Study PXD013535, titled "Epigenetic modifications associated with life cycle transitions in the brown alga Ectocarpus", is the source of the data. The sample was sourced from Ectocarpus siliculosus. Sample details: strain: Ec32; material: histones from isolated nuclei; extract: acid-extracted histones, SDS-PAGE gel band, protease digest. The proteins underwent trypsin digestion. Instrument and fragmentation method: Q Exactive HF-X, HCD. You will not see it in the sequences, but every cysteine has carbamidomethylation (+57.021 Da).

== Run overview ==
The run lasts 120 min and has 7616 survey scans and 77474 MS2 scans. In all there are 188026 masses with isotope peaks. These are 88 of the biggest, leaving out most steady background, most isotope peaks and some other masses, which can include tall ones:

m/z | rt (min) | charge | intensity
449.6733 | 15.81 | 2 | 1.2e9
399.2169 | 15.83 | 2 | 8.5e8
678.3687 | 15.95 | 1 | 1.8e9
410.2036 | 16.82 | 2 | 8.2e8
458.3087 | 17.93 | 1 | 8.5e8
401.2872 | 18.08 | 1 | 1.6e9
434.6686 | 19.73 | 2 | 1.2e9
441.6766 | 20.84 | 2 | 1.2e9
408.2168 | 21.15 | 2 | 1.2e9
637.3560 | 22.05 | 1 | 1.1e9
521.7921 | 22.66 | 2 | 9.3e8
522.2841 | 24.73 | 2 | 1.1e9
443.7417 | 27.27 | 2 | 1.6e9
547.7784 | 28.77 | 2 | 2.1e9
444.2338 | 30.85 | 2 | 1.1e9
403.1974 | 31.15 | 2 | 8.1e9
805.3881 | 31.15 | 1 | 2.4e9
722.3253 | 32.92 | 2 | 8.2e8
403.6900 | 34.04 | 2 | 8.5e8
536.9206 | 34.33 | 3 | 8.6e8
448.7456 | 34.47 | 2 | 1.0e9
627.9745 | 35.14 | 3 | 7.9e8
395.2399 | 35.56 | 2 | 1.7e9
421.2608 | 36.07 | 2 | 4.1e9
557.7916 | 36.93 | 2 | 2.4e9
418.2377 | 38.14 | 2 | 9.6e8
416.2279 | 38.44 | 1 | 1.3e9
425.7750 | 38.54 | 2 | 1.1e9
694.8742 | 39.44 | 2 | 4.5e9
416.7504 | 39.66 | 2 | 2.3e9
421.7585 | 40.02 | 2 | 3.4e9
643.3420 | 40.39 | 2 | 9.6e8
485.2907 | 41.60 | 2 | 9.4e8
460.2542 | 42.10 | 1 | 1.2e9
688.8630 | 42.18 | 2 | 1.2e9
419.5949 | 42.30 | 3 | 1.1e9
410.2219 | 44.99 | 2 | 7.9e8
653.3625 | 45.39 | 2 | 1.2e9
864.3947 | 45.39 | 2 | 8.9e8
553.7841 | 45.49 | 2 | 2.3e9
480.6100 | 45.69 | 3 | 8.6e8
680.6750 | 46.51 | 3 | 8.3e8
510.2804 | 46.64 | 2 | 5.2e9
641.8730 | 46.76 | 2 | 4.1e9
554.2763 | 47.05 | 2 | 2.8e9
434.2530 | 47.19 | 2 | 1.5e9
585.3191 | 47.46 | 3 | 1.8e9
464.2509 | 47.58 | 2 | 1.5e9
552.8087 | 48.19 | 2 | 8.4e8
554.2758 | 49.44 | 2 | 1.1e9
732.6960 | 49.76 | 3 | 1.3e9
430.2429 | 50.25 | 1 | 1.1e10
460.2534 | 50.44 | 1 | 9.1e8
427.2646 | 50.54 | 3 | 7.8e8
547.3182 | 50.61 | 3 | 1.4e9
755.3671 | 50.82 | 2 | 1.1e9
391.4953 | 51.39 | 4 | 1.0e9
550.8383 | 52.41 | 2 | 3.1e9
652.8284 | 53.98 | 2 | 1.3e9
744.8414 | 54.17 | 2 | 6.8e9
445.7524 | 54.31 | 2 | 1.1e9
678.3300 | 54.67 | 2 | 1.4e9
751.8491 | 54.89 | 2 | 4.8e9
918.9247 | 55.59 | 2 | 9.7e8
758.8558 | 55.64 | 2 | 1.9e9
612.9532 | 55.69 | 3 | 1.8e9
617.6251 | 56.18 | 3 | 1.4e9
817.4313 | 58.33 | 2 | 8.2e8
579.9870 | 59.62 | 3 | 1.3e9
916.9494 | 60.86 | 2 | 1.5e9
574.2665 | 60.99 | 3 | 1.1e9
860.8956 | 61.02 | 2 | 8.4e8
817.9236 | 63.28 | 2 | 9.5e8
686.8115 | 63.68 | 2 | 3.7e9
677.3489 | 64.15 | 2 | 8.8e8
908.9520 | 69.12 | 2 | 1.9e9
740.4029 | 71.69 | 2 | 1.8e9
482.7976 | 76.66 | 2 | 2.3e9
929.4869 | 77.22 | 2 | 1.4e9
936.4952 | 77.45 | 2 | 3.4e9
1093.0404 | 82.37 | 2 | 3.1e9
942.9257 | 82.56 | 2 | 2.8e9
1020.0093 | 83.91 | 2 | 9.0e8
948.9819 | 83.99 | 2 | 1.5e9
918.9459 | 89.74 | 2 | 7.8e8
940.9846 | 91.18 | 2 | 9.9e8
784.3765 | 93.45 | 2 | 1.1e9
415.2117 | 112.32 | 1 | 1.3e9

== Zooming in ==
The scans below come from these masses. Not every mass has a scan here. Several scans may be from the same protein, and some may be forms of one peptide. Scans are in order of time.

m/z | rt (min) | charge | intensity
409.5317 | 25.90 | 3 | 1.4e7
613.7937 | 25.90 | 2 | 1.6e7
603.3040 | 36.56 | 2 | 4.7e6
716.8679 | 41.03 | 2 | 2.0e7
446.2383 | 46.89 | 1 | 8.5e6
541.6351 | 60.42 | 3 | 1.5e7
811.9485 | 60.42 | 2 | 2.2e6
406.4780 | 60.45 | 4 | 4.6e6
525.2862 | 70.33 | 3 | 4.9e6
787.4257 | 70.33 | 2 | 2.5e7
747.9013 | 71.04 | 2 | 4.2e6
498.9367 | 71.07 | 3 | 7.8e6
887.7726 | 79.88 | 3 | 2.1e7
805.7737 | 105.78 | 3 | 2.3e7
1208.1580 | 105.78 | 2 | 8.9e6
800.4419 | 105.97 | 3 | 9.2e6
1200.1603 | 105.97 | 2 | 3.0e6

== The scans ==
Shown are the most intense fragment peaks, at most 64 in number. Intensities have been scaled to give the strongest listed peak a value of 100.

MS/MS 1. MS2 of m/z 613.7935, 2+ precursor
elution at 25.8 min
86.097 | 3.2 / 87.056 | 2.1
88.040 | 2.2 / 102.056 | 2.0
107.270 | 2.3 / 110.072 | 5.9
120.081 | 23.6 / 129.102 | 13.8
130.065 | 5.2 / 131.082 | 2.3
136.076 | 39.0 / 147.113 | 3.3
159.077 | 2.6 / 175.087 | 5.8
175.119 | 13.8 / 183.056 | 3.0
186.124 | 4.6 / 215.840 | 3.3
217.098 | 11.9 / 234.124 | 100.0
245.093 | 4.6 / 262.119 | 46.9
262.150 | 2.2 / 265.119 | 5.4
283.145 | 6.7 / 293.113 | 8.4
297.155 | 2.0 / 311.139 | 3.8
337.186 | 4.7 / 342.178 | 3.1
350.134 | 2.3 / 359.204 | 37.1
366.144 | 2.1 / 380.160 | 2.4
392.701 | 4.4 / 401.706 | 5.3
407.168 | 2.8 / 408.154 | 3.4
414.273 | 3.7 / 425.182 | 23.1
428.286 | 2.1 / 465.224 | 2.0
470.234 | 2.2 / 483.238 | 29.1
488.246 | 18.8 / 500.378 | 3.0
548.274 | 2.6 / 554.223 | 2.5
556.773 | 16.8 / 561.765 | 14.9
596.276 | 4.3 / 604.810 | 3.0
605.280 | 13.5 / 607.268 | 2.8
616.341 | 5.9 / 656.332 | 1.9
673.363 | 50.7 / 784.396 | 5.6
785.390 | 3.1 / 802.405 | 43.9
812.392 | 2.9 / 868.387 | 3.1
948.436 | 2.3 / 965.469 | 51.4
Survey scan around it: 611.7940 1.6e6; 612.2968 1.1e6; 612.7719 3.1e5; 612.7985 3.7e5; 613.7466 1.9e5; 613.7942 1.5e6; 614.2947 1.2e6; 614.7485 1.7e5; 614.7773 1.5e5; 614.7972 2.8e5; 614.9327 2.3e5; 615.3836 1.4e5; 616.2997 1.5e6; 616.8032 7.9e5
Peptide call: NFYEGKEPSR, 99%
Labelled peaks:
86.097 | 3.2 = ? / 87.056 | 2.1 = a1+
88.040 | 2.2 = ? / 102.056 | 2.0 = Imm-E
107.270 | 2.3 = ? / 110.072 | 5.9 = ?
120.081 | 23.6 = Imm-F / 129.102 | 13.8 = ?
130.065 | 5.2 = ? / 131.082 | 2.3 = ?
136.076 | 39.0 = Imm-Y / 147.113 | 3.3 = ?
159.077 | 2.6 = ? / 175.087 | 5.8 = ?
175.119 | 13.8 = y1+ / 183.056 | 3.0 = ?
186.124 | 4.6 = int(GK) / 215.840 | 3.3 = ?
217.098 | 11.9 = ? / 234.124 | 100.0 = a2+
245.093 | 4.6 = b2-NH3+ / 262.119 | 46.9 = b2+
262.150 | 2.2 = y2+ / 265.119 | 5.4 = int(YE-CO)
283.145 | 6.7 = int(FY-CO) / 293.113 | 8.4 = int(YE)
297.155 | 2.0 = ? / 311.139 | 3.8 = int(FY)
337.186 | 4.7 = y6++ / 342.178 | 3.1 = y3-NH3+
350.134 | 2.3 = int(YEG) / 359.204 | 37.1 = y3+
366.144 | 2.1 = ? / 380.160 | 2.4 = ?
392.701 | 4.4 = y7-H2O++ / 401.706 | 5.3 = y7++
407.168 | 2.8 = b3-H2O+ / 408.154 | 3.4 = b3-NH3+
414.273 | 3.7 = ? / 425.182 | 23.1 = b3+
428.286 | 2.1 = ? / 465.224 | 2.0 = ?
470.234 | 2.2 = y4-H2O+ / 483.238 | 29.1 = y8++
488.246 | 18.8 = y4+ / 500.378 | 3.0 = ?
548.274 | 2.6 = ? / 554.223 | 2.5 = b4+
556.773 | 16.8 = y9++ / 561.765 | 14.9 = ?
596.276 | 4.3 = ? / 604.810 | 3.0 = ?
605.280 | 13.5 = precursor-NH3++ / 607.268 | 2.8 = ?
616.341 | 5.9 = y5+ / 656.332 | 1.9 = y6-NH3+
673.363 | 50.7 = y6+ / 784.396 | 5.6 = y7-H2O+
785.390 | 3.1 = ? / 802.405 | 43.9 = y7+
812.392 | 2.9 = ? / 868.387 | 3.1 = b7+
948.436 | 2.3 = y8-NH3+ / 965.469 | 51.4 = y8+

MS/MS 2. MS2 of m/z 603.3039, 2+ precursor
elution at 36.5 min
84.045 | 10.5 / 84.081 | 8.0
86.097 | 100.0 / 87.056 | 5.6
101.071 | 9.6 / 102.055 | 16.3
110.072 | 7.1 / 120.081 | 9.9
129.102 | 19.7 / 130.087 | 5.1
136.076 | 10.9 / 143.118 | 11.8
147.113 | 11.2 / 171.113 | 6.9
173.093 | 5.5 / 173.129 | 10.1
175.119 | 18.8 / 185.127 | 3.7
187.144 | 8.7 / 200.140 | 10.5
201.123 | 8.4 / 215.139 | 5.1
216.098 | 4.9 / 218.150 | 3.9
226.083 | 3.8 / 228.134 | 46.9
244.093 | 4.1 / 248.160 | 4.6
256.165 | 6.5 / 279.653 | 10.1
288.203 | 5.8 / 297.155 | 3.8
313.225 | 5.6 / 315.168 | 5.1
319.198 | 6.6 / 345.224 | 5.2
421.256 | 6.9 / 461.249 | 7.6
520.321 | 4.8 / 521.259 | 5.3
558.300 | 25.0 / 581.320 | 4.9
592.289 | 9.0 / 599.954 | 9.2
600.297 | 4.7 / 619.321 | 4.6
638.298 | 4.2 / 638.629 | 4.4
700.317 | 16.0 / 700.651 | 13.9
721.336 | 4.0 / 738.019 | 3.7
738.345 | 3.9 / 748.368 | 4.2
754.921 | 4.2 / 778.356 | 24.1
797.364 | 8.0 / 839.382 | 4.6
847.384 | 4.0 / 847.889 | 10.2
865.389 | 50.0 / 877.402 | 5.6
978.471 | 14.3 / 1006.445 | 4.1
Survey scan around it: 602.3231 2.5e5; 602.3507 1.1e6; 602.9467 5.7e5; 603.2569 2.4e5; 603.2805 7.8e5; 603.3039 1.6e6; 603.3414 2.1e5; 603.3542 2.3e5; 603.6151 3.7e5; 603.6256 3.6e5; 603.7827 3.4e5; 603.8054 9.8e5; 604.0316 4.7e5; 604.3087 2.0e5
Peptide call: GGILSGEASDATK, 99%
Labelled peaks:
84.045 | 10.5 = Imm-E-H2O / 84.081 | 8.0 = Imm-K-NH3
86.097 | 100.0 = Imm-L/I / 87.056 | 5.6 = a2+
101.071 | 9.6 = ? / 102.055 | 16.3 = Imm-E
110.072 | 7.1 = ? / 120.081 | 9.9 = ?
129.102 | 19.7 = y1-H2O+ / 130.087 | 5.1 = y1-NH3+
136.076 | 10.9 = ? / 143.118 | 11.8 = int(GI-CO)
147.113 | 11.2 = y1+ / 171.113 | 6.9 = int(GI)
173.093 | 5.5 = int(AT) / 173.129 | 10.1 = int(LS-CO)
175.119 | 18.8 = ? / 185.127 | 3.7 = ?
187.144 | 8.7 = ? / 200.140 | 10.5 = a3+
201.123 | 8.4 = int(LS) / 215.139 | 5.1 = ?
216.098 | 4.9 = ? / 218.150 | 3.9 = ?
226.083 | 3.8 = ? / 228.134 | 46.9 = b3+
244.093 | 4.1 = ? / 248.160 | 4.6 = y2+
256.165 | 6.5 = ? / 279.653 | 10.1 = ?
288.203 | 5.8 = ? / 297.155 | 3.8 = ?
313.225 | 5.6 = ? / 315.168 | 5.1 = ?
319.198 | 6.6 = y3+ / 345.224 | 5.2 = ?
421.256 | 6.9 = ? / 461.249 | 7.6 = ?
520.321 | 4.8 = ? / 521.259 | 5.3 = y5+
558.300 | 25.0 = ? / 581.320 | 4.9 = ?
592.289 | 9.0 = y6+ / 599.954 | 9.2 = ?
600.297 | 4.7 = ? / 619.321 | 4.6 = ?
638.298 | 4.2 = ? / 638.629 | 4.4 = ?
700.317 | 16.0 = ? / 700.651 | 13.9 = ?
721.336 | 4.0 = y7+ / 738.019 | 3.7 = ?
738.345 | 3.9 = ? / 748.368 | 4.2 = ?
754.921 | 4.2 = ? / 778.356 | 24.1 = y8+
797.364 | 8.0 = ? / 839.382 | 4.6 = ?
847.384 | 4.0 = y9-H2O+ / 847.889 | 10.2 = ?
865.389 | 50.0 = y9+ / 877.402 | 5.6 = ?
978.471 | 14.3 = y10+ / 1006.445 | 4.1 = ?

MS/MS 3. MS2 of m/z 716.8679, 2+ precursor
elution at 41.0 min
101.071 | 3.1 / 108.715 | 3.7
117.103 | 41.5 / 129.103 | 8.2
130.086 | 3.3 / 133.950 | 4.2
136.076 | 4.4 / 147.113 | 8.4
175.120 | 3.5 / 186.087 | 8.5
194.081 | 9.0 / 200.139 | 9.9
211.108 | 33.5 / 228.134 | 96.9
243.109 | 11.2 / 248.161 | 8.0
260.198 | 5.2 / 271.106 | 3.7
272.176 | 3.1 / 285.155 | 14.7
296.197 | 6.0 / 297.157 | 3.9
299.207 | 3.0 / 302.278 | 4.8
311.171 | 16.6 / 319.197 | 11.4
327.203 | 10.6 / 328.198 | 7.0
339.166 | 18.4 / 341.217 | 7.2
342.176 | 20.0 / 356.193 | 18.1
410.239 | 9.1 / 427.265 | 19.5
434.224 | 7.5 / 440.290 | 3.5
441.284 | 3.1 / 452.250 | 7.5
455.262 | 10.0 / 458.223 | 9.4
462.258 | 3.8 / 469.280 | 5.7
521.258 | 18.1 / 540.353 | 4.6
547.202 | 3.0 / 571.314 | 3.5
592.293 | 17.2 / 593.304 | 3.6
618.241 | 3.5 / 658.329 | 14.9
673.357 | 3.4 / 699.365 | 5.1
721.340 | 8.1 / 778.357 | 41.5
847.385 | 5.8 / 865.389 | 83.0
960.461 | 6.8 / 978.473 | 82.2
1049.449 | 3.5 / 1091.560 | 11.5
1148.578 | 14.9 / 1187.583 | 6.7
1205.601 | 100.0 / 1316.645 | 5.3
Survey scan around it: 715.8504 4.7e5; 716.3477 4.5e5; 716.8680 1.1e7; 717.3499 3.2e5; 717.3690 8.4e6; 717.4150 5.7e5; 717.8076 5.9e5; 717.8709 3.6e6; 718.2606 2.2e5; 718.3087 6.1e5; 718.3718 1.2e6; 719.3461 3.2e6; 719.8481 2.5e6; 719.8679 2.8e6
Against scan 2, the neutral mass is about 227.13 Da heavier. Recurring here: scan 2's y2+, y3+, y5+, y6+, y7+, y8+, y9+ and y10+. Moved by the same mass: that scan's b3+ to 455.262 (b5+ here).
Peptide call: VQGGILSGEASDATK, 99%
Labelled peaks:
101.071 | 3.1 = Imm-Q / 108.715 | 3.7 = ?
117.103 | 41.5 = ? / 129.103 | 8.2 = y1-H2O+
130.086 | 3.3 = y1-NH3+ / 133.950 | 4.2 = ?
136.076 | 4.4 = ? / 147.113 | 8.4 = y1+
175.120 | 3.5 = ? / 186.087 | 8.5 = int(QG)
194.081 | 9.0 = ? / 200.139 | 9.9 = a2+
211.108 | 33.5 = b2-NH3+ / 228.134 | 96.9 = b2+
243.109 | 11.2 = int(QGG) / 248.161 | 8.0 = y2+
260.198 | 5.2 = ? / 271.106 | 3.7 = ?
272.176 | 3.1 = ? / 285.155 | 14.7 = b3+
296.197 | 6.0 = ? / 297.157 | 3.9 = ?
299.207 | 3.0 = ? / 302.278 | 4.8 = ?
311.171 | 16.6 = ? / 319.197 | 11.4 = y3+
327.203 | 10.6 = ? / 328.198 | 7.0 = ?
339.166 | 18.4 = ? / 341.217 | 7.2 = int(GGIL)
342.176 | 20.0 = b4+ / 356.193 | 18.1 = int(QGGI)
410.239 | 9.1 = ? / 427.265 | 19.5 = a5+
434.224 | 7.5 = y4+ / 440.290 | 3.5 = ?
441.284 | 3.1 = ? / 452.250 | 7.5 = ?
455.262 | 10.0 = b5+ / 458.223 | 9.4 = ?
462.258 | 3.8 = ? / 469.280 | 5.7 = ?
521.258 | 18.1 = y5+ / 540.353 | 4.6 = ?
547.202 | 3.0 = ? / 571.314 | 3.5 = ?
592.293 | 17.2 = y6+ / 593.304 | 3.6 = ?
618.241 | 3.5 = ? / 658.329 | 14.9 = y14-H2O++
673.357 | 3.4 = ? / 699.365 | 5.1 = ?
721.340 | 8.1 = y7+ / 778.357 | 41.5 = y8+
847.385 | 5.8 = y9-H2O+ / 865.389 | 83.0 = y9+
960.461 | 6.8 = y10-H2O+ / 978.473 | 82.2 = y10+
1049.449 | 3.5 = ? / 1091.560 | 11.5 = y11+
1148.578 | 14.9 = y12+ / 1187.583 | 6.7 = y13-H2O+
1205.601 | 100.0 = y13+ / 1316.645 | 5.3 = ?

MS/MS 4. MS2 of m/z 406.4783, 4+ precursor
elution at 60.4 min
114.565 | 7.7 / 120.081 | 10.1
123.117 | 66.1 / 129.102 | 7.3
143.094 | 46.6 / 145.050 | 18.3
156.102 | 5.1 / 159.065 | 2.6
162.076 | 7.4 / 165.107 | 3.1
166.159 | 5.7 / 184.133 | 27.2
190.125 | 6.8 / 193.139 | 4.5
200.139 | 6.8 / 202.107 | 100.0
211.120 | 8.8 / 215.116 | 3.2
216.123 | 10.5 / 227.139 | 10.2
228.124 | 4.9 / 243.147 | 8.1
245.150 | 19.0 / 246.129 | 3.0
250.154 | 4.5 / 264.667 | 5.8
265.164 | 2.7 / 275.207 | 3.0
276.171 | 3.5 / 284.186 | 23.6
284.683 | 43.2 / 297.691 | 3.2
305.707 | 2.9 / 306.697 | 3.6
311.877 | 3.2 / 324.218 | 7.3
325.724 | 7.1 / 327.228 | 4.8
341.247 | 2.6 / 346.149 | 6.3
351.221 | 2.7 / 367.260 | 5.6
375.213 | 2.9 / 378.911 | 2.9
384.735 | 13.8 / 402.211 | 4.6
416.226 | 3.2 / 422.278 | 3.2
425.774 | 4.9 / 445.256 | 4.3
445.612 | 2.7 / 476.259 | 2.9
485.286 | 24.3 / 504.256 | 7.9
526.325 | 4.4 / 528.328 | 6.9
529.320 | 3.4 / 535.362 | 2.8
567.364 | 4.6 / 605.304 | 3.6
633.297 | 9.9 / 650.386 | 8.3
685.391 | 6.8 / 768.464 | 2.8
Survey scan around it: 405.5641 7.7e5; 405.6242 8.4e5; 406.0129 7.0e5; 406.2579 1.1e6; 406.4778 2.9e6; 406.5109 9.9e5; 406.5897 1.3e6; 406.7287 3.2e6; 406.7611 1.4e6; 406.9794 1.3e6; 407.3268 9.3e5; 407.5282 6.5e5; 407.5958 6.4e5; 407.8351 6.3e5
Peptide call: ARFEELNIDLFKK, 90%
Labelled peaks:
114.565 | 7.7 = ? / 120.081 | 10.1 = Imm-F
123.117 | 66.1 = ? / 129.102 | 7.3 = y1-H2O+
143.094 | 46.6 = ? / 145.050 | 18.3 = ?
156.102 | 5.1 = ? / 159.065 | 2.6 = ?
162.076 | 7.4 = ? / 165.107 | 3.1 = ?
166.159 | 5.7 = ? / 184.133 | 27.2 = ?
190.125 | 6.8 = ? / 193.139 | 4.5 = ?
200.139 | 6.8 = ? / 202.107 | 100.0 = ?
211.120 | 8.8 = b2-NH3+ / 215.116 | 3.2 = ?
216.123 | 10.5 = ? / 227.139 | 10.2 = ?
228.124 | 4.9 = ? / 243.147 | 8.1 = ?
245.150 | 19.0 = ? / 246.129 | 3.0 = ?
250.154 | 4.5 = ? / 264.667 | 5.8 = ?
265.164 | 2.7 = ? / 275.207 | 3.0 = y2+
276.171 | 3.5 = ? / 284.186 | 23.6 = ?
284.683 | 43.2 = ? / 297.691 | 3.2 = ?
305.707 | 2.9 = ? / 306.697 | 3.6 = ?
311.877 | 3.2 = ? / 324.218 | 7.3 = ?
325.724 | 7.1 = ? / 327.228 | 4.8 = ?
341.247 | 2.6 = ? / 346.149 | 6.3 = ?
351.221 | 2.7 = ? / 367.260 | 5.6 = ?
375.213 | 2.9 = b3+ / 378.911 | 2.9 = ?
384.735 | 13.8 = ? / 402.211 | 4.6 = ?
416.226 | 3.2 = ? / 422.278 | 3.2 = y3+
425.774 | 4.9 = ? / 445.256 | 4.3 = ?
445.612 | 2.7 = ? / 476.259 | 2.9 = a4+
485.286 | 24.3 = ? / 504.256 | 7.9 = b4+
526.325 | 4.4 = ? / 528.328 | 6.9 = ?
529.320 | 3.4 = ? / 535.362 | 2.8 = y4+
567.364 | 4.6 = ? / 605.304 | 3.6 = a5+
633.297 | 9.9 = b5+ / 650.386 | 8.3 = y5+
685.391 | 6.8 = ? / 768.464 | 2.8 = ?

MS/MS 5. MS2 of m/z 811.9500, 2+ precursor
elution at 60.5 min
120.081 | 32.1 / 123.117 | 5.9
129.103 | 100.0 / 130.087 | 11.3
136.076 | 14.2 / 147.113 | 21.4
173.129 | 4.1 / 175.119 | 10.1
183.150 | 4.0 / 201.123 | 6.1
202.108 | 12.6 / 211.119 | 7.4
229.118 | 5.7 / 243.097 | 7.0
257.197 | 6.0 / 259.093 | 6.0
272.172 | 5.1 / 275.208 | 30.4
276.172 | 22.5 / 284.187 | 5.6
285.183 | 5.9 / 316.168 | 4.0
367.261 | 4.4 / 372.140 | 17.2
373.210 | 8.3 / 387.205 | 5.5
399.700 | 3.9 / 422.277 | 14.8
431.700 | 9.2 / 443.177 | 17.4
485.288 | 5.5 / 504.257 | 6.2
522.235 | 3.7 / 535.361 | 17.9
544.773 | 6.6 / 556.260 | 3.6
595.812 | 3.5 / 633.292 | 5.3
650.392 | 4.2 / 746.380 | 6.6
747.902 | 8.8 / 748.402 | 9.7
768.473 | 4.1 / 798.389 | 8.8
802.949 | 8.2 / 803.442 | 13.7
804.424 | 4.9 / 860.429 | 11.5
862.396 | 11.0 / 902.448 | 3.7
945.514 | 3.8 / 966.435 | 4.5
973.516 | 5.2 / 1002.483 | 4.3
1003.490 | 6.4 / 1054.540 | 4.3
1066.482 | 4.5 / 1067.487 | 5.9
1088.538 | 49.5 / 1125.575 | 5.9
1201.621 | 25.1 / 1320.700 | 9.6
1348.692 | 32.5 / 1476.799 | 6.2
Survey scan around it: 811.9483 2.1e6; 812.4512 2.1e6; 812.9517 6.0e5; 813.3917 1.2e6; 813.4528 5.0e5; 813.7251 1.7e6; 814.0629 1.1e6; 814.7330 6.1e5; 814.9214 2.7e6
Same neutral mass as scan 4, in a different charge state and at about the same time. The peaks in common include that scan's b4+, y2+, y3+, y4+ and y5+.
Peptide call: ARFEELNIDLFKK, 99%
Labelled peaks:
120.081 | 32.1 = Imm-F / 123.117 | 5.9 = ?
129.103 | 100.0 = y1-H2O+ / 130.087 | 11.3 = y1-NH3+
136.076 | 14.2 = ? / 147.113 | 21.4 = y1+
173.129 | 4.1 = ? / 175.119 | 10.1 = ?
183.150 | 4.0 = ? / 201.123 | 6.1 = int(ID-CO)
202.108 | 12.6 = ? / 211.119 | 7.4 = b2-NH3+
229.118 | 5.7 = int(ID) / 243.097 | 7.0 = ?
257.197 | 6.0 = y2-H2O+ / 259.093 | 6.0 = int(EE)
272.172 | 5.1 = ? / 275.208 | 30.4 = y2+
276.172 | 22.5 = int(FK) / 284.187 | 5.6 = ?
285.183 | 5.9 = ? / 316.168 | 4.0 = ?
367.261 | 4.4 = ? / 372.140 | 17.2 = ?
373.210 | 8.3 = ? / 387.205 | 5.5 = ?
399.700 | 3.9 = ? / 422.277 | 14.8 = y3+
431.700 | 9.2 = ? / 443.177 | 17.4 = ?
485.288 | 5.5 = ? / 504.257 | 6.2 = b4+
522.235 | 3.7 = ? / 535.361 | 17.9 = y4+
544.773 | 6.6 = b9++ / 556.260 | 3.6 = ?
595.812 | 3.5 = ? / 633.292 | 5.3 = ?
650.392 | 4.2 = y5+ / 746.380 | 6.6 = b6+
747.902 | 8.8 = ? / 748.402 | 9.7 = ?
768.473 | 4.1 = ? / 798.389 | 8.8 = ?
802.949 | 8.2 = precursor-H2O++ / 803.442 | 13.7 = precursor-NH3++
804.424 | 4.9 = ? / 860.429 | 11.5 = b7+
862.396 | 11.0 = ? / 902.448 | 3.7 = ?
945.514 | 3.8 = a8+ / 966.435 | 4.5 = ?
973.516 | 5.2 = b8+ / 1002.483 | 4.3 = ?
1003.490 | 6.4 = ? / 1054.540 | 4.3 = ?
1066.482 | 4.5 = ? / 1067.487 | 5.9 = ?
1088.538 | 49.5 = b9+ / 1125.575 | 5.9 = ?
1201.621 | 25.1 = b10+ / 1320.700 | 9.6 = a11+
1348.692 | 32.5 = b11+ / 1476.799 | 6.2 = b12+

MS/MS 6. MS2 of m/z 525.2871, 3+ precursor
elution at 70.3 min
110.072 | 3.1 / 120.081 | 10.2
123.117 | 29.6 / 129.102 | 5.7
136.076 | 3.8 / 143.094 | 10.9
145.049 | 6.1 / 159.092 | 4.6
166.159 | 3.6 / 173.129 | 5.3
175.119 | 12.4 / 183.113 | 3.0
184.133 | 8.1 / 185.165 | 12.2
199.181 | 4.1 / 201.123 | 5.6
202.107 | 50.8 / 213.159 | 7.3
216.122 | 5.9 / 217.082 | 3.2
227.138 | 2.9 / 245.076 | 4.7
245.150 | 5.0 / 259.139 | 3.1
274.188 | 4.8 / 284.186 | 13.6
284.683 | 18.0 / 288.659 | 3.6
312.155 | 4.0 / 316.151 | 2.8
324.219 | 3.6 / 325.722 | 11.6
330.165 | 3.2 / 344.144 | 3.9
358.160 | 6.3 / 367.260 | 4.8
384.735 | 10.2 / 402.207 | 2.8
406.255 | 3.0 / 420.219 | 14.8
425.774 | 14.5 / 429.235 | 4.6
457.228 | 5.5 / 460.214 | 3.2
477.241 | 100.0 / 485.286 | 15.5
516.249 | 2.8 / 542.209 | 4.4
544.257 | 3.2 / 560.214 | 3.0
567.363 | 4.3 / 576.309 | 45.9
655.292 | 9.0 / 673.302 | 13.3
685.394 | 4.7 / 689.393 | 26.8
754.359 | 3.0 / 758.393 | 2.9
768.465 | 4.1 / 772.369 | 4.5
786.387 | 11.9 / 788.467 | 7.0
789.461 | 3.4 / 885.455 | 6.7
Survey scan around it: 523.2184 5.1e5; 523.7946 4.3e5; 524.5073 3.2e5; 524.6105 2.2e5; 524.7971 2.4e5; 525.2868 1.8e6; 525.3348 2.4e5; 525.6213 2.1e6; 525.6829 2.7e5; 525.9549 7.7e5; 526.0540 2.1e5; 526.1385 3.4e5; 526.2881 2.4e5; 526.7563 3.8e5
Peptide call: LSEVDEIVLVGGSTR, 99%
Labelled peaks:
110.072 | 3.1 = ? / 120.081 | 10.2 = ?
123.117 | 29.6 = ? / 129.102 | 5.7 = ?
136.076 | 3.8 = ? / 143.094 | 10.9 = ?
145.049 | 6.1 = ? / 159.092 | 4.6 = ?
166.159 | 3.6 = ? / 173.129 | 5.3 = a2+
175.119 | 12.4 = y1+ / 183.113 | 3.0 = b2-H2O+
184.133 | 8.1 = ? / 185.165 | 12.2 = int(IV-CO)
199.181 | 4.1 = ? / 201.123 | 5.6 = b2+
202.107 | 50.8 = ? / 213.159 | 7.3 = int(IV)
216.122 | 5.9 = ? / 217.082 | 3.2 = int(SE)
227.138 | 2.9 = ? / 245.076 | 4.7 = int(DE)
245.150 | 5.0 = ? / 259.139 | 3.1 = y2-NH3+
274.188 | 4.8 = ? / 284.186 | 13.6 = ?
284.683 | 18.0 = ? / 288.659 | 3.6 = y6++
312.155 | 4.0 = b3-H2O+ / 316.151 | 2.8 = int(SEV)
324.219 | 3.6 = ? / 325.722 | 11.6 = ?
330.165 | 3.2 = b3+ / 344.144 | 3.9 = int(EVD)
358.160 | 6.3 = int(DEI) / 367.260 | 4.8 = ?
384.735 | 10.2 = ? / 402.207 | 2.8 = y4-H2O+
406.255 | 3.0 = ? / 420.219 | 14.8 = y4+
425.774 | 14.5 = ? / 429.235 | 4.6 = b4+
457.228 | 5.5 = int(VDEI) / 460.214 | 3.2 = y5-NH3+
477.241 | 100.0 = y5+ / 485.286 | 15.5 = ?
516.249 | 2.8 = ? / 542.209 | 4.4 = ?
544.257 | 3.2 = b5+ / 560.214 | 3.0 = ?
567.363 | 4.3 = ? / 576.309 | 45.9 = y6+
655.292 | 9.0 = b6-H2O+ / 673.302 | 13.3 = b6+
685.394 | 4.7 = ? / 689.393 | 26.8 = y7+
754.359 | 3.0 = ? / 758.393 | 2.9 = a7+
768.465 | 4.1 = ? / 772.369 | 4.5 = ?
786.387 | 11.9 = b7+ / 788.467 | 7.0 = y8+
789.461 | 3.4 = ? / 885.455 | 6.7 = b8+

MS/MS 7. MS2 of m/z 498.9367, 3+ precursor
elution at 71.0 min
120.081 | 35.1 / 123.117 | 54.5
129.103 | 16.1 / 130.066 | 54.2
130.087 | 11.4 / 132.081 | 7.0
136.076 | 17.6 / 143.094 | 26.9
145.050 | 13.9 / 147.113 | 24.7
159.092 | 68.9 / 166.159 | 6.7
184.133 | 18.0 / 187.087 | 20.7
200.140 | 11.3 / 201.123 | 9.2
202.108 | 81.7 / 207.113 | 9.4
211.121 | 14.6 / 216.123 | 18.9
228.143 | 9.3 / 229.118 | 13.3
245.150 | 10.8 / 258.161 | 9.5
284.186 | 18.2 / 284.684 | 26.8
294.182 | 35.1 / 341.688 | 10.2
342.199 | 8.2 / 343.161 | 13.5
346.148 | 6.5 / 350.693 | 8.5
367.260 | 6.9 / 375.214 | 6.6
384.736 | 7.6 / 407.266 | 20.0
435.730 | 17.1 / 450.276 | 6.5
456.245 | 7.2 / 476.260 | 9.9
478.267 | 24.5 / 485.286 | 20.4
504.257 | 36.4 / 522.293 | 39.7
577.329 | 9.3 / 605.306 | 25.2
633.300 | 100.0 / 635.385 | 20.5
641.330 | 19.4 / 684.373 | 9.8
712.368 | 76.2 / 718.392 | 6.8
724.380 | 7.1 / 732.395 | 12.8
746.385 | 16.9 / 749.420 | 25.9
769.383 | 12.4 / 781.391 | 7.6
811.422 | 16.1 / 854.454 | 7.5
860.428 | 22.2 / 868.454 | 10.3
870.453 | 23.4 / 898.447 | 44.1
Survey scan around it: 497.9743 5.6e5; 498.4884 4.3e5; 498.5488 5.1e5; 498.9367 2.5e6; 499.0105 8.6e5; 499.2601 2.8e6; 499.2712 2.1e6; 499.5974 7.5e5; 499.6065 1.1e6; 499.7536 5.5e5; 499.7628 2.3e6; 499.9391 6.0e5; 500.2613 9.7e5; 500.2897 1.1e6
Compared with scan 4, this peptide measures about 128.10 Da lighter. The peaks in common include scan 4's b3+, b4+ and b5+. Shifted by that mass: scan 4's y2+ to 147.113 (y1+ here), y3+ to 294.182 (y2+ here), y4+ to 407.266 (y3+ here), y5+ to 522.293 (y4+ here).
Peptide call: ARFEELNIDLFK, 99%
Labelled peaks:
120.081 | 35.1 = Imm-F / 123.117 | 54.5 = ?
129.103 | 16.1 = y1-H2O+ / 130.066 | 54.2 = ?
130.087 | 11.4 = y1-NH3+ / 132.081 | 7.0 = ?
136.076 | 17.6 = ? / 143.094 | 26.9 = ?
145.050 | 13.9 = ? / 147.113 | 24.7 = y1+
159.092 | 68.9 = ? / 166.159 | 6.7 = ?
184.133 | 18.0 = ? / 187.087 | 20.7 = ?
200.140 | 11.3 = ? / 201.123 | 9.2 = ?
202.108 | 81.7 = ? / 207.113 | 9.4 = ?
211.121 | 14.6 = b2-NH3+ / 216.123 | 18.9 = ?
228.143 | 9.3 = b2+ / 229.118 | 13.3 = ?
245.150 | 10.8 = ? / 258.161 | 9.5 = ?
284.186 | 18.2 = ? / 284.684 | 26.8 = ?
294.182 | 35.1 = y2+ / 341.688 | 10.2 = ?
342.199 | 8.2 = ? / 343.161 | 13.5 = int(NID)
346.148 | 6.5 = ? / 350.693 | 8.5 = ?
367.260 | 6.9 = ? / 375.214 | 6.6 = b3+
384.736 | 7.6 = ? / 407.266 | 20.0 = y3+
435.730 | 17.1 = ? / 450.276 | 6.5 = ?
456.245 | 7.2 = int(LNID) / 476.260 | 9.9 = a4+
478.267 | 24.5 = ? / 485.286 | 20.4 = ?
504.257 | 36.4 = b4+ / 522.293 | 39.7 = y4+
577.329 | 9.3 = ? / 605.306 | 25.2 = a5+
633.300 | 100.0 = b5+ / 635.385 | 20.5 = ?
641.330 | 19.4 = ? / 684.373 | 9.8 = ?
712.368 | 76.2 = ? / 718.392 | 6.8 = a6+
724.380 | 7.1 = ? / 732.395 | 12.8 = y6-NH3+
746.385 | 16.9 = b6+ / 749.420 | 25.9 = y6+
769.383 | 12.4 = ? / 781.391 | 7.6 = ?
811.422 | 16.1 = ? / 854.454 | 7.5 = ?
860.428 | 22.2 = b7+ / 868.454 | 10.3 = ?
870.453 | 23.4 = ? / 898.447 | 44.1 = ?

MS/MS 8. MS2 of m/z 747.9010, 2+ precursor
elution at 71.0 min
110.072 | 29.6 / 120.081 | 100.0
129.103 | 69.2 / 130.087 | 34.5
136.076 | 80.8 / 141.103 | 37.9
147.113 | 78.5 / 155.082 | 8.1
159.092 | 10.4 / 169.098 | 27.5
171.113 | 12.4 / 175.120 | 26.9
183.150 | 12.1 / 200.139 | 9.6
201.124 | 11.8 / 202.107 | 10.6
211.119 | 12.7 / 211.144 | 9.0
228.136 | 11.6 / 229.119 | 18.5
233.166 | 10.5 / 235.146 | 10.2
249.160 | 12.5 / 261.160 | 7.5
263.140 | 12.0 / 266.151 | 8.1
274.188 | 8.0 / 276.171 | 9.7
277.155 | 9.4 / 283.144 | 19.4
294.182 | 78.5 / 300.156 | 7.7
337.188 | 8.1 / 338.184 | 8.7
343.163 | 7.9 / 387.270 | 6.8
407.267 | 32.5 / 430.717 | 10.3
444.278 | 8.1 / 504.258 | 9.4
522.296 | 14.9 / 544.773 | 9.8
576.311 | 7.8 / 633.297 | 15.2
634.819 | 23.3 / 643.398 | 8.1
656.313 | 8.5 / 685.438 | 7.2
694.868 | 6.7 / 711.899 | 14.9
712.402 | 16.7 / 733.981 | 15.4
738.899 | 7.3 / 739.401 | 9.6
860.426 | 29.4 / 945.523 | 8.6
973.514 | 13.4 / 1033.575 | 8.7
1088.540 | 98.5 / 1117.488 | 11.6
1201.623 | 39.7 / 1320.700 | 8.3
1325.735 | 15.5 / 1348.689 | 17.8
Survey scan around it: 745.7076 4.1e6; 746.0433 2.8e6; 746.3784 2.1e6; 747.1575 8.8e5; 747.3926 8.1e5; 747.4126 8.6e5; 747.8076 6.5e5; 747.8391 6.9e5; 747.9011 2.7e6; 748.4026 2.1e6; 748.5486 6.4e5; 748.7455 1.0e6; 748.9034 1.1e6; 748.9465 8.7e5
The same neutral mass as scan 7, in a different charge state and at about the same time. Shared peaks include scan 7's b4+, b5+, b7+, y1+, y2+, y3+ and y4+.
Peptide call: ARFEELNIDLFK, 99%
Labelled peaks:
110.072 | 29.6 = ? / 120.081 | 100.0 = Imm-F
129.103 | 69.2 = y1-H2O+ / 130.087 | 34.5 = y1-NH3+
136.076 | 80.8 = ? / 141.103 | 37.9 = ?
147.113 | 78.5 = y1+ / 155.082 | 8.1 = ?
159.092 | 10.4 = ? / 169.098 | 27.5 = ?
171.113 | 12.4 = ? / 175.120 | 26.9 = ?
183.150 | 12.1 = ? / 200.139 | 9.6 = int(LN-CO)
201.124 | 11.8 = int(ID-CO) / 202.107 | 10.6 = ?
211.119 | 12.7 = b2-NH3+ / 211.144 | 9.0 = ?
228.136 | 11.6 = int(LN) / 229.119 | 18.5 = int(ID)
233.166 | 10.5 = int(LF-CO) / 235.146 | 10.2 = ?
249.160 | 12.5 = ? / 261.160 | 7.5 = int(LF)
263.140 | 12.0 = ? / 266.151 | 8.1 = ?
274.188 | 8.0 = ? / 276.171 | 9.7 = y2-H2O+
277.155 | 9.4 = y2-NH3+ / 283.144 | 19.4 = ?
294.182 | 78.5 = y2+ / 300.156 | 7.7 = ?
337.188 | 8.1 = ? / 338.184 | 8.7 = ?
343.163 | 7.9 = int(NID) / 387.270 | 6.8 = ?
407.267 | 32.5 = y3+ / 430.717 | 10.3 = b7++
444.278 | 8.1 = ? / 504.258 | 9.4 = b4+
522.296 | 14.9 = y4+ / 544.773 | 9.8 = b9++
576.311 | 7.8 = ? / 633.297 | 15.2 = b5+
634.819 | 23.3 = ? / 643.398 | 8.1 = ?
656.313 | 8.5 = ? / 685.438 | 7.2 = ?
694.868 | 6.7 = ? / 711.899 | 14.9 = ?
712.402 | 16.7 = ? / 733.981 | 15.4 = ?
738.899 | 7.3 = precursor-H2O++ / 739.401 | 9.6 = precursor-H2O++ isotope
860.426 | 29.4 = b7+ / 945.523 | 8.6 = a8+
973.514 | 13.4 = b8+ / 1033.575 | 8.7 = ?
1088.540 | 98.5 = b9+ / 1117.488 | 11.6 = ?
1201.623 | 39.7 = b10+ / 1320.700 | 8.3 = a11+
1325.735 | 15.5 = ? / 1348.689 | 17.8 = b11+

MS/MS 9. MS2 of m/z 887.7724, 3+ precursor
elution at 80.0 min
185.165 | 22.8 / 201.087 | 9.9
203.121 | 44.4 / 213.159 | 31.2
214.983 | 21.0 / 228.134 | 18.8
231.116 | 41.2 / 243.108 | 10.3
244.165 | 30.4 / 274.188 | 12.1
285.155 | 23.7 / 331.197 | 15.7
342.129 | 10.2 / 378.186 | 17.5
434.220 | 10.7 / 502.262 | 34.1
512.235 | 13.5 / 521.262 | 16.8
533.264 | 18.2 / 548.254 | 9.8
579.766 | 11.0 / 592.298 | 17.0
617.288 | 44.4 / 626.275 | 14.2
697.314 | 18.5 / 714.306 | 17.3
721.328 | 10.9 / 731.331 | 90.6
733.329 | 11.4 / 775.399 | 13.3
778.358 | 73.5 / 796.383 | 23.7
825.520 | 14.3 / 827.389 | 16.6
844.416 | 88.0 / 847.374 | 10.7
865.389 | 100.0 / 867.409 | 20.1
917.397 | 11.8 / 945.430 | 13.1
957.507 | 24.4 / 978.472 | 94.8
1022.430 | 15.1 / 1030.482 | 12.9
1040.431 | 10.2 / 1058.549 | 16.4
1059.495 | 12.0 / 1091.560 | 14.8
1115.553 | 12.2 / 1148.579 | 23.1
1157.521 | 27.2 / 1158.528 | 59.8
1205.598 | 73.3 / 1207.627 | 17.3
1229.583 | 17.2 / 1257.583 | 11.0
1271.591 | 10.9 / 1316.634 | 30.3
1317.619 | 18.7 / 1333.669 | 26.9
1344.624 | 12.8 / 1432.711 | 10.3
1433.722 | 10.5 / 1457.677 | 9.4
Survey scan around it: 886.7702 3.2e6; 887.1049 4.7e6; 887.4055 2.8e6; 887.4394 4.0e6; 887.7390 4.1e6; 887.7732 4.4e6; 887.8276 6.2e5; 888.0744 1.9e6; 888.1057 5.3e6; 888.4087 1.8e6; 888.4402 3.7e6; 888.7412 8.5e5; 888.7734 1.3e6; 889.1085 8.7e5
Relative to scan 3, the neutral mass is about 1228.57 Da heavier. Recurring here: that scan's y6+, y7+, y8+, y9+, y10+, y11+, y12+ and y13+.
Peptide call: GINPDEAVAYGAAVQGGILSGEASDATK, 99%
Labelled peaks:
185.165 | 22.8 = ? / 201.087 | 9.9 = int(EA)
203.121 | 44.4 = ? / 213.159 | 31.2 = ?
214.983 | 21.0 = ? / 228.134 | 18.8 = int(IN)
231.116 | 41.2 = ? / 243.108 | 10.3 = int(QGG)
244.165 | 30.4 = ? / 274.188 | 12.1 = ?
285.155 | 23.7 = b3+ / 331.197 | 15.7 = ?
342.129 | 10.2 = int(PDE) / 378.186 | 17.5 = ?
434.220 | 10.7 = y4+ / 502.262 | 34.1 = ?
512.235 | 13.5 = int(PDEAV) / 521.262 | 16.8 = y5+
533.264 | 18.2 = ? / 548.254 | 9.8 = ?
579.766 | 11.0 = ? / 592.298 | 17.0 = y6+
617.288 | 44.4 = ? / 626.275 | 14.2 = b6+
697.314 | 18.5 = b7+ / 714.306 | 17.3 = ?
721.328 | 10.9 = y7+ / 731.331 | 90.6 = ?
733.329 | 11.4 = ? / 775.399 | 13.3 = ?
778.358 | 73.5 = y8+ / 796.383 | 23.7 = b8+
825.520 | 14.3 = ? / 827.389 | 16.6 = ?
844.416 | 88.0 = ? / 847.374 | 10.7 = y9-H2O+
865.389 | 100.0 = y9+ / 867.409 | 20.1 = b9+
917.397 | 11.8 = ? / 945.430 | 13.1 = ?
957.507 | 24.4 = ? / 978.472 | 94.8 = y10+
1022.430 | 15.1 = ? / 1030.482 | 12.9 = b10+
1040.431 | 10.2 = ? / 1058.549 | 16.4 = ?
1059.495 | 12.0 = ? / 1091.560 | 14.8 = y11+
1115.553 | 12.2 = ? / 1148.579 | 23.1 = y12+
1157.521 | 27.2 = ? / 1158.528 | 59.8 = b12+
1205.598 | 73.3 = y13+ / 1207.627 | 17.3 = ?
1229.583 | 17.2 = b13+ / 1257.583 | 11.0 = ?
1271.591 | 10.9 = ? / 1316.634 | 30.3 = y14-NH3+
1317.619 | 18.7 = ? / 1333.669 | 26.9 = y14+
1344.624 | 12.8 = ? / 1432.711 | 10.3 = y15+
1433.722 | 10.5 = y15+ isotope / 1457.677 | 9.4 = ?

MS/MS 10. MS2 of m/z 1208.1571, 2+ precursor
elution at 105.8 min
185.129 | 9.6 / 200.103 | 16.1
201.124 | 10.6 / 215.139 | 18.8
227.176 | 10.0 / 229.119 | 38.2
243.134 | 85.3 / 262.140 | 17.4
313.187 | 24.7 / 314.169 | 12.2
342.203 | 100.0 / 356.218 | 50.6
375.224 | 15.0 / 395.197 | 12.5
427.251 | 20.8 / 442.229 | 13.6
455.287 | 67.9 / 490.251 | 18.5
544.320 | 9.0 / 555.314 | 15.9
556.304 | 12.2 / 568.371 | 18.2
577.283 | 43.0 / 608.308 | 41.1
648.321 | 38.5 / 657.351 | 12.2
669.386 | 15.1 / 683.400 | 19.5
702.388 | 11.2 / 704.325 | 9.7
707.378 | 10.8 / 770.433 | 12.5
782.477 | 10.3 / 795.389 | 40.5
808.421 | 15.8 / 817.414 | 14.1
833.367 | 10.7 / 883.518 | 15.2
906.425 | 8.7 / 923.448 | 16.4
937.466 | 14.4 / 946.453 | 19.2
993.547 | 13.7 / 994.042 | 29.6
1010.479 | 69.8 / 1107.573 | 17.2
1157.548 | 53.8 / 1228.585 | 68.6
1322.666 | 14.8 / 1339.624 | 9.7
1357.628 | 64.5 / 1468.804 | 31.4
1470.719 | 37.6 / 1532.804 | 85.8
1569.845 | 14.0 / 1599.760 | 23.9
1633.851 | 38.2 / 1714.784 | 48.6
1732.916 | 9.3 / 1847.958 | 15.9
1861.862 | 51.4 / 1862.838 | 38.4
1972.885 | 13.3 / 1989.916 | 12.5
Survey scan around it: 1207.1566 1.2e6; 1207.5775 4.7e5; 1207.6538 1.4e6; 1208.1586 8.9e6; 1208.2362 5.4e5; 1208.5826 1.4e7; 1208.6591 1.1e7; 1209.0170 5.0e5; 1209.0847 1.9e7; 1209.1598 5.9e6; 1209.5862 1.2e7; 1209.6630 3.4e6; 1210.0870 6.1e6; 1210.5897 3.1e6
Peptide call: DLLLLDVTPLSQGIETVGGVM[Oxidation]TK, 99%
Labelled peaks:
185.129 | 9.6 = ? / 200.103 | 16.1 = ?
201.124 | 10.6 = a2+ / 215.139 | 18.8 = ?
227.176 | 10.0 = ? / 229.119 | 38.2 = b2+
243.134 | 85.3 = ? / 262.140 | 17.4 = ?
313.187 | 24.7 = int(VGGV) / 314.169 | 12.2 = ?
342.203 | 100.0 = b3+ / 356.218 | 50.6 = ?
375.224 | 15.0 = ? / 395.197 | 12.5 = y3+
427.251 | 20.8 = ? / 442.229 | 13.6 = ?
455.287 | 67.9 = b4+ / 490.251 | 18.5 = ?
544.320 | 9.0 = ? / 555.314 | 15.9 = ?
556.304 | 12.2 = ? / 568.371 | 18.2 = b5+
577.283 | 43.0 = ? / 608.308 | 41.1 = y6+
648.321 | 38.5 = ? / 657.351 | 12.2 = ?
669.386 | 15.1 = ? / 683.400 | 19.5 = b6+
702.388 | 11.2 = ? / 704.325 | 9.7 = ?
707.378 | 10.8 = y7+ / 770.433 | 12.5 = ?
782.477 | 10.3 = ? / 795.389 | 40.5 = ?
808.421 | 15.8 = y8+ / 817.414 | 14.1 = ?
833.367 | 10.7 = ? / 883.518 | 15.2 = b8+
906.425 | 8.7 = ? / 923.448 | 16.4 = ?
937.466 | 14.4 = y9+ / 946.453 | 19.2 = ?
993.547 | 13.7 = ? / 994.042 | 29.6 = ?
1010.479 | 69.8 = ? / 1107.573 | 17.2 = y11+
1157.548 | 53.8 = ? / 1228.585 | 68.6 = ?
1322.666 | 14.8 = y13+ / 1339.624 | 9.7 = ?
1357.628 | 64.5 = ? / 1468.804 | 31.4 = y15-CH4SO+
1470.719 | 37.6 = ? / 1532.804 | 85.8 = y15+
1569.845 | 14.0 = y16-CH4SO+ / 1599.760 | 23.9 = ?
1633.851 | 38.2 = y16+ / 1714.784 | 48.6 = ?
1732.916 | 9.3 = y17+ / 1847.958 | 15.9 = y18+
1861.862 | 51.4 = ? / 1862.838 | 38.4 = ?
1972.885 | 13.3 = ? / 1989.916 | 12.5 = ?
Probable second peptide in the scan: LELAQFDELEAFSQFASDLDK/2 at m/z 1208.58, with b2+ 243.134, y2+ 262.140, b3+ 356.218, y3+ 375.224, y4+ 490.251, b5+ 555.314, y5+ 577.283, y6+ 648.321, b6+ 702.388, y7+ 795.389, b7+ 817.414, y8+ 923.448, b8+ 946.453, y9+ 1010.479, y10+ 1157.548, y11+ 1228.585, y12+ 1357.628, y13+ 1470.719, y14+ 1599.760, y15+ 1714.784, y16+ 1861.862, y17+ 1989.916

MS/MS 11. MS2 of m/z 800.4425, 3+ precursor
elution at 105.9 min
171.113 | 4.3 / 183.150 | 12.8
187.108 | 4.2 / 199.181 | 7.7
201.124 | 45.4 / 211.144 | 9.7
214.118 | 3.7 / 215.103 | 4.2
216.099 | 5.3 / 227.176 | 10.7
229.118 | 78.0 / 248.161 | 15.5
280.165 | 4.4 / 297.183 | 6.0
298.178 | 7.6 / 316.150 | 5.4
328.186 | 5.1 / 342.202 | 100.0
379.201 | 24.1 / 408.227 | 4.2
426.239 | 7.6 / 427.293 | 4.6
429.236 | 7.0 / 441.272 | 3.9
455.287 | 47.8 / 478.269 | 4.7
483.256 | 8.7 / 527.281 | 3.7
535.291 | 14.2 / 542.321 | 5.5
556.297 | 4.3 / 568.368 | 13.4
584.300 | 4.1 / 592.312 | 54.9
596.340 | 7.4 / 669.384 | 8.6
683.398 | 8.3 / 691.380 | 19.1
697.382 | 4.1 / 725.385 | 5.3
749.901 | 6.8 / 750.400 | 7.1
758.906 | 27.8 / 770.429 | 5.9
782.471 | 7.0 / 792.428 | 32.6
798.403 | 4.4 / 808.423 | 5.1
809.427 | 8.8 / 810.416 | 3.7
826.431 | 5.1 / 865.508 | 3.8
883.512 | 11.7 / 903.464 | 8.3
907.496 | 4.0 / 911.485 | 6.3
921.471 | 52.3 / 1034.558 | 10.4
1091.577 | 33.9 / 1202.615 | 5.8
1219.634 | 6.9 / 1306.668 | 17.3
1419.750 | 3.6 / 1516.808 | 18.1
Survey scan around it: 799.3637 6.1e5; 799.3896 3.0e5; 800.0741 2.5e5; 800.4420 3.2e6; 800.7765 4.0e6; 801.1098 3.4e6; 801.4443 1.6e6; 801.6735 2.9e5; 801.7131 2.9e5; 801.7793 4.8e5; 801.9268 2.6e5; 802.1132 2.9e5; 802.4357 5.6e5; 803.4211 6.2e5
Compared with scan 10, this peptide measures about 15.99 Da lighter. Recurring here: that scan's b2+, b3+, b4+, b5+, b6+ and b8+. Moved by the same mass: scan 10's y3+ to 379.201, y6+ to 592.312, y7+ to 691.380, y8+ to 792.428, y9+ to 921.471.
Peptide call: DLLLLDVTPLSQGIETVGGVMTK, 99%
Labelled peaks:
171.113 | 4.3 = int(GI) / 183.150 | 12.8 = int(PL-CO)
187.108 | 4.2 = int(DV-CO) / 199.181 | 7.7 = int(LL-CO)
201.124 | 45.4 = a2+ / 211.144 | 9.7 = int(PL)
214.118 | 3.7 = int(VGG) / 215.103 | 4.2 = int(DV)
216.099 | 5.3 = int(SQ) / 227.176 | 10.7 = int(LL)
229.118 | 78.0 = b2+ / 248.161 | 15.5 = y2+
280.165 | 4.4 = int(VTP-H2O) / 297.183 | 6.0 = ?
298.178 | 7.6 = int(VTP) / 316.150 | 5.4 = int(DVT)
328.186 | 5.1 = int(LDV) / 342.202 | 100.0 = b3+
379.201 | 24.1 = y3+ / 408.227 | 4.2 = ?
426.239 | 7.6 = ? / 427.293 | 4.6 = a4+
429.236 | 7.0 = int(LDVT) / 441.272 | 3.9 = int(LLDV)
455.287 | 47.8 = b4+ / 478.269 | 4.7 = y4+
483.256 | 8.7 = int(PLSQG) / 527.281 | 3.7 = ?
535.291 | 14.2 = y5+ / 542.321 | 5.5 = ?
556.297 | 4.3 = ? / 568.368 | 13.4 = b5+
584.300 | 4.1 = ? / 592.312 | 54.9 = y6+
596.340 | 7.4 = int(PLSQGI) / 669.384 | 8.6 = ?
683.398 | 8.3 = b6+ / 691.380 | 19.1 = y7+
697.382 | 4.1 = ? / 725.385 | 5.3 = ?
749.901 | 6.8 = y15-H2O++ / 750.400 | 7.1 = y15-NH3++
758.906 | 27.8 = y15++ / 770.429 | 5.9 = ?
782.471 | 7.0 = b7+ / 792.428 | 32.6 = y8+
798.403 | 4.4 = ? / 808.423 | 5.1 = ?
809.427 | 8.8 = y16++ / 810.416 | 3.7 = ?
826.431 | 5.1 = ? / 865.508 | 3.8 = b8-H2O+
883.512 | 11.7 = b8+ / 903.464 | 8.3 = y9-H2O+
907.496 | 4.0 = ? / 911.485 | 6.3 = ?
921.471 | 52.3 = y9+ / 1034.558 | 10.4 = y10+
1091.577 | 33.9 = y11+ / 1202.615 | 5.8 = y12-NH3+
1219.634 | 6.9 = y12+ / 1306.668 | 17.3 = y13+
1419.750 | 3.6 = y14+ / 1516.808 | 18.1 = y15+

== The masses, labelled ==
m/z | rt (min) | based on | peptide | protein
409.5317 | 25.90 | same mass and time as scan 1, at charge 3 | NFYEGKEPSR | HSP
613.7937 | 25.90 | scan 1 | NFYEGKEPSR | HSP
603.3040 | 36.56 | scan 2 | GGILSGEASDATK | HSP
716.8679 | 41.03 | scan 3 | VQGGILSGEASDATK | HSP
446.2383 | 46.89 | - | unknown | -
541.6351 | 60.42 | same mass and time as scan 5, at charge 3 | ARFEELNIDLFKK | HSP
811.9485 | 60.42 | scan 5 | ARFEELNIDLFKK | HSP
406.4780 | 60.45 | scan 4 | ARFEELNIDLFKK | HSP
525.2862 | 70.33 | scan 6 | LSEVDEIVLVGGSTR | HSP
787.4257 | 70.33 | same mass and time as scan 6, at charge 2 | LSEVDEIVLVGGSTR | HSP
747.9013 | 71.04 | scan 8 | ARFEELNIDLFK | HSP
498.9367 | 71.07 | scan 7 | ARFEELNIDLFK | HSP
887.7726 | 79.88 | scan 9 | GINPDEAVAYGAAVQGGILSGEASDATK | HSP
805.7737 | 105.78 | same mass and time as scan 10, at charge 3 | DLLLLDVTPLSQGIETVGGVM[Oxidation]TK | HSP
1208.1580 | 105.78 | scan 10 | DLLLLDVTPLSQGIETVGGVM[Oxidation]TK | HSP
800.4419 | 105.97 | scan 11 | DLLLLDVTPLSQGIETVGGVMTK | HSP
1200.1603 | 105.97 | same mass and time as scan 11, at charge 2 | DLLLLDVTPLSQGIETVGGVMTK | HSP

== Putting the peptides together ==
- Scans 1, 2, 3, 4, 5, 6, 7, 8, 9, 10 and 11: 8 peptides of Molecular chaperones GRP78/BiP/KAR2, HSP70 superfamily (HSP, D7FQC8). These scans cover residues 325-337, 353-367 and 377-437 of its 657 residues.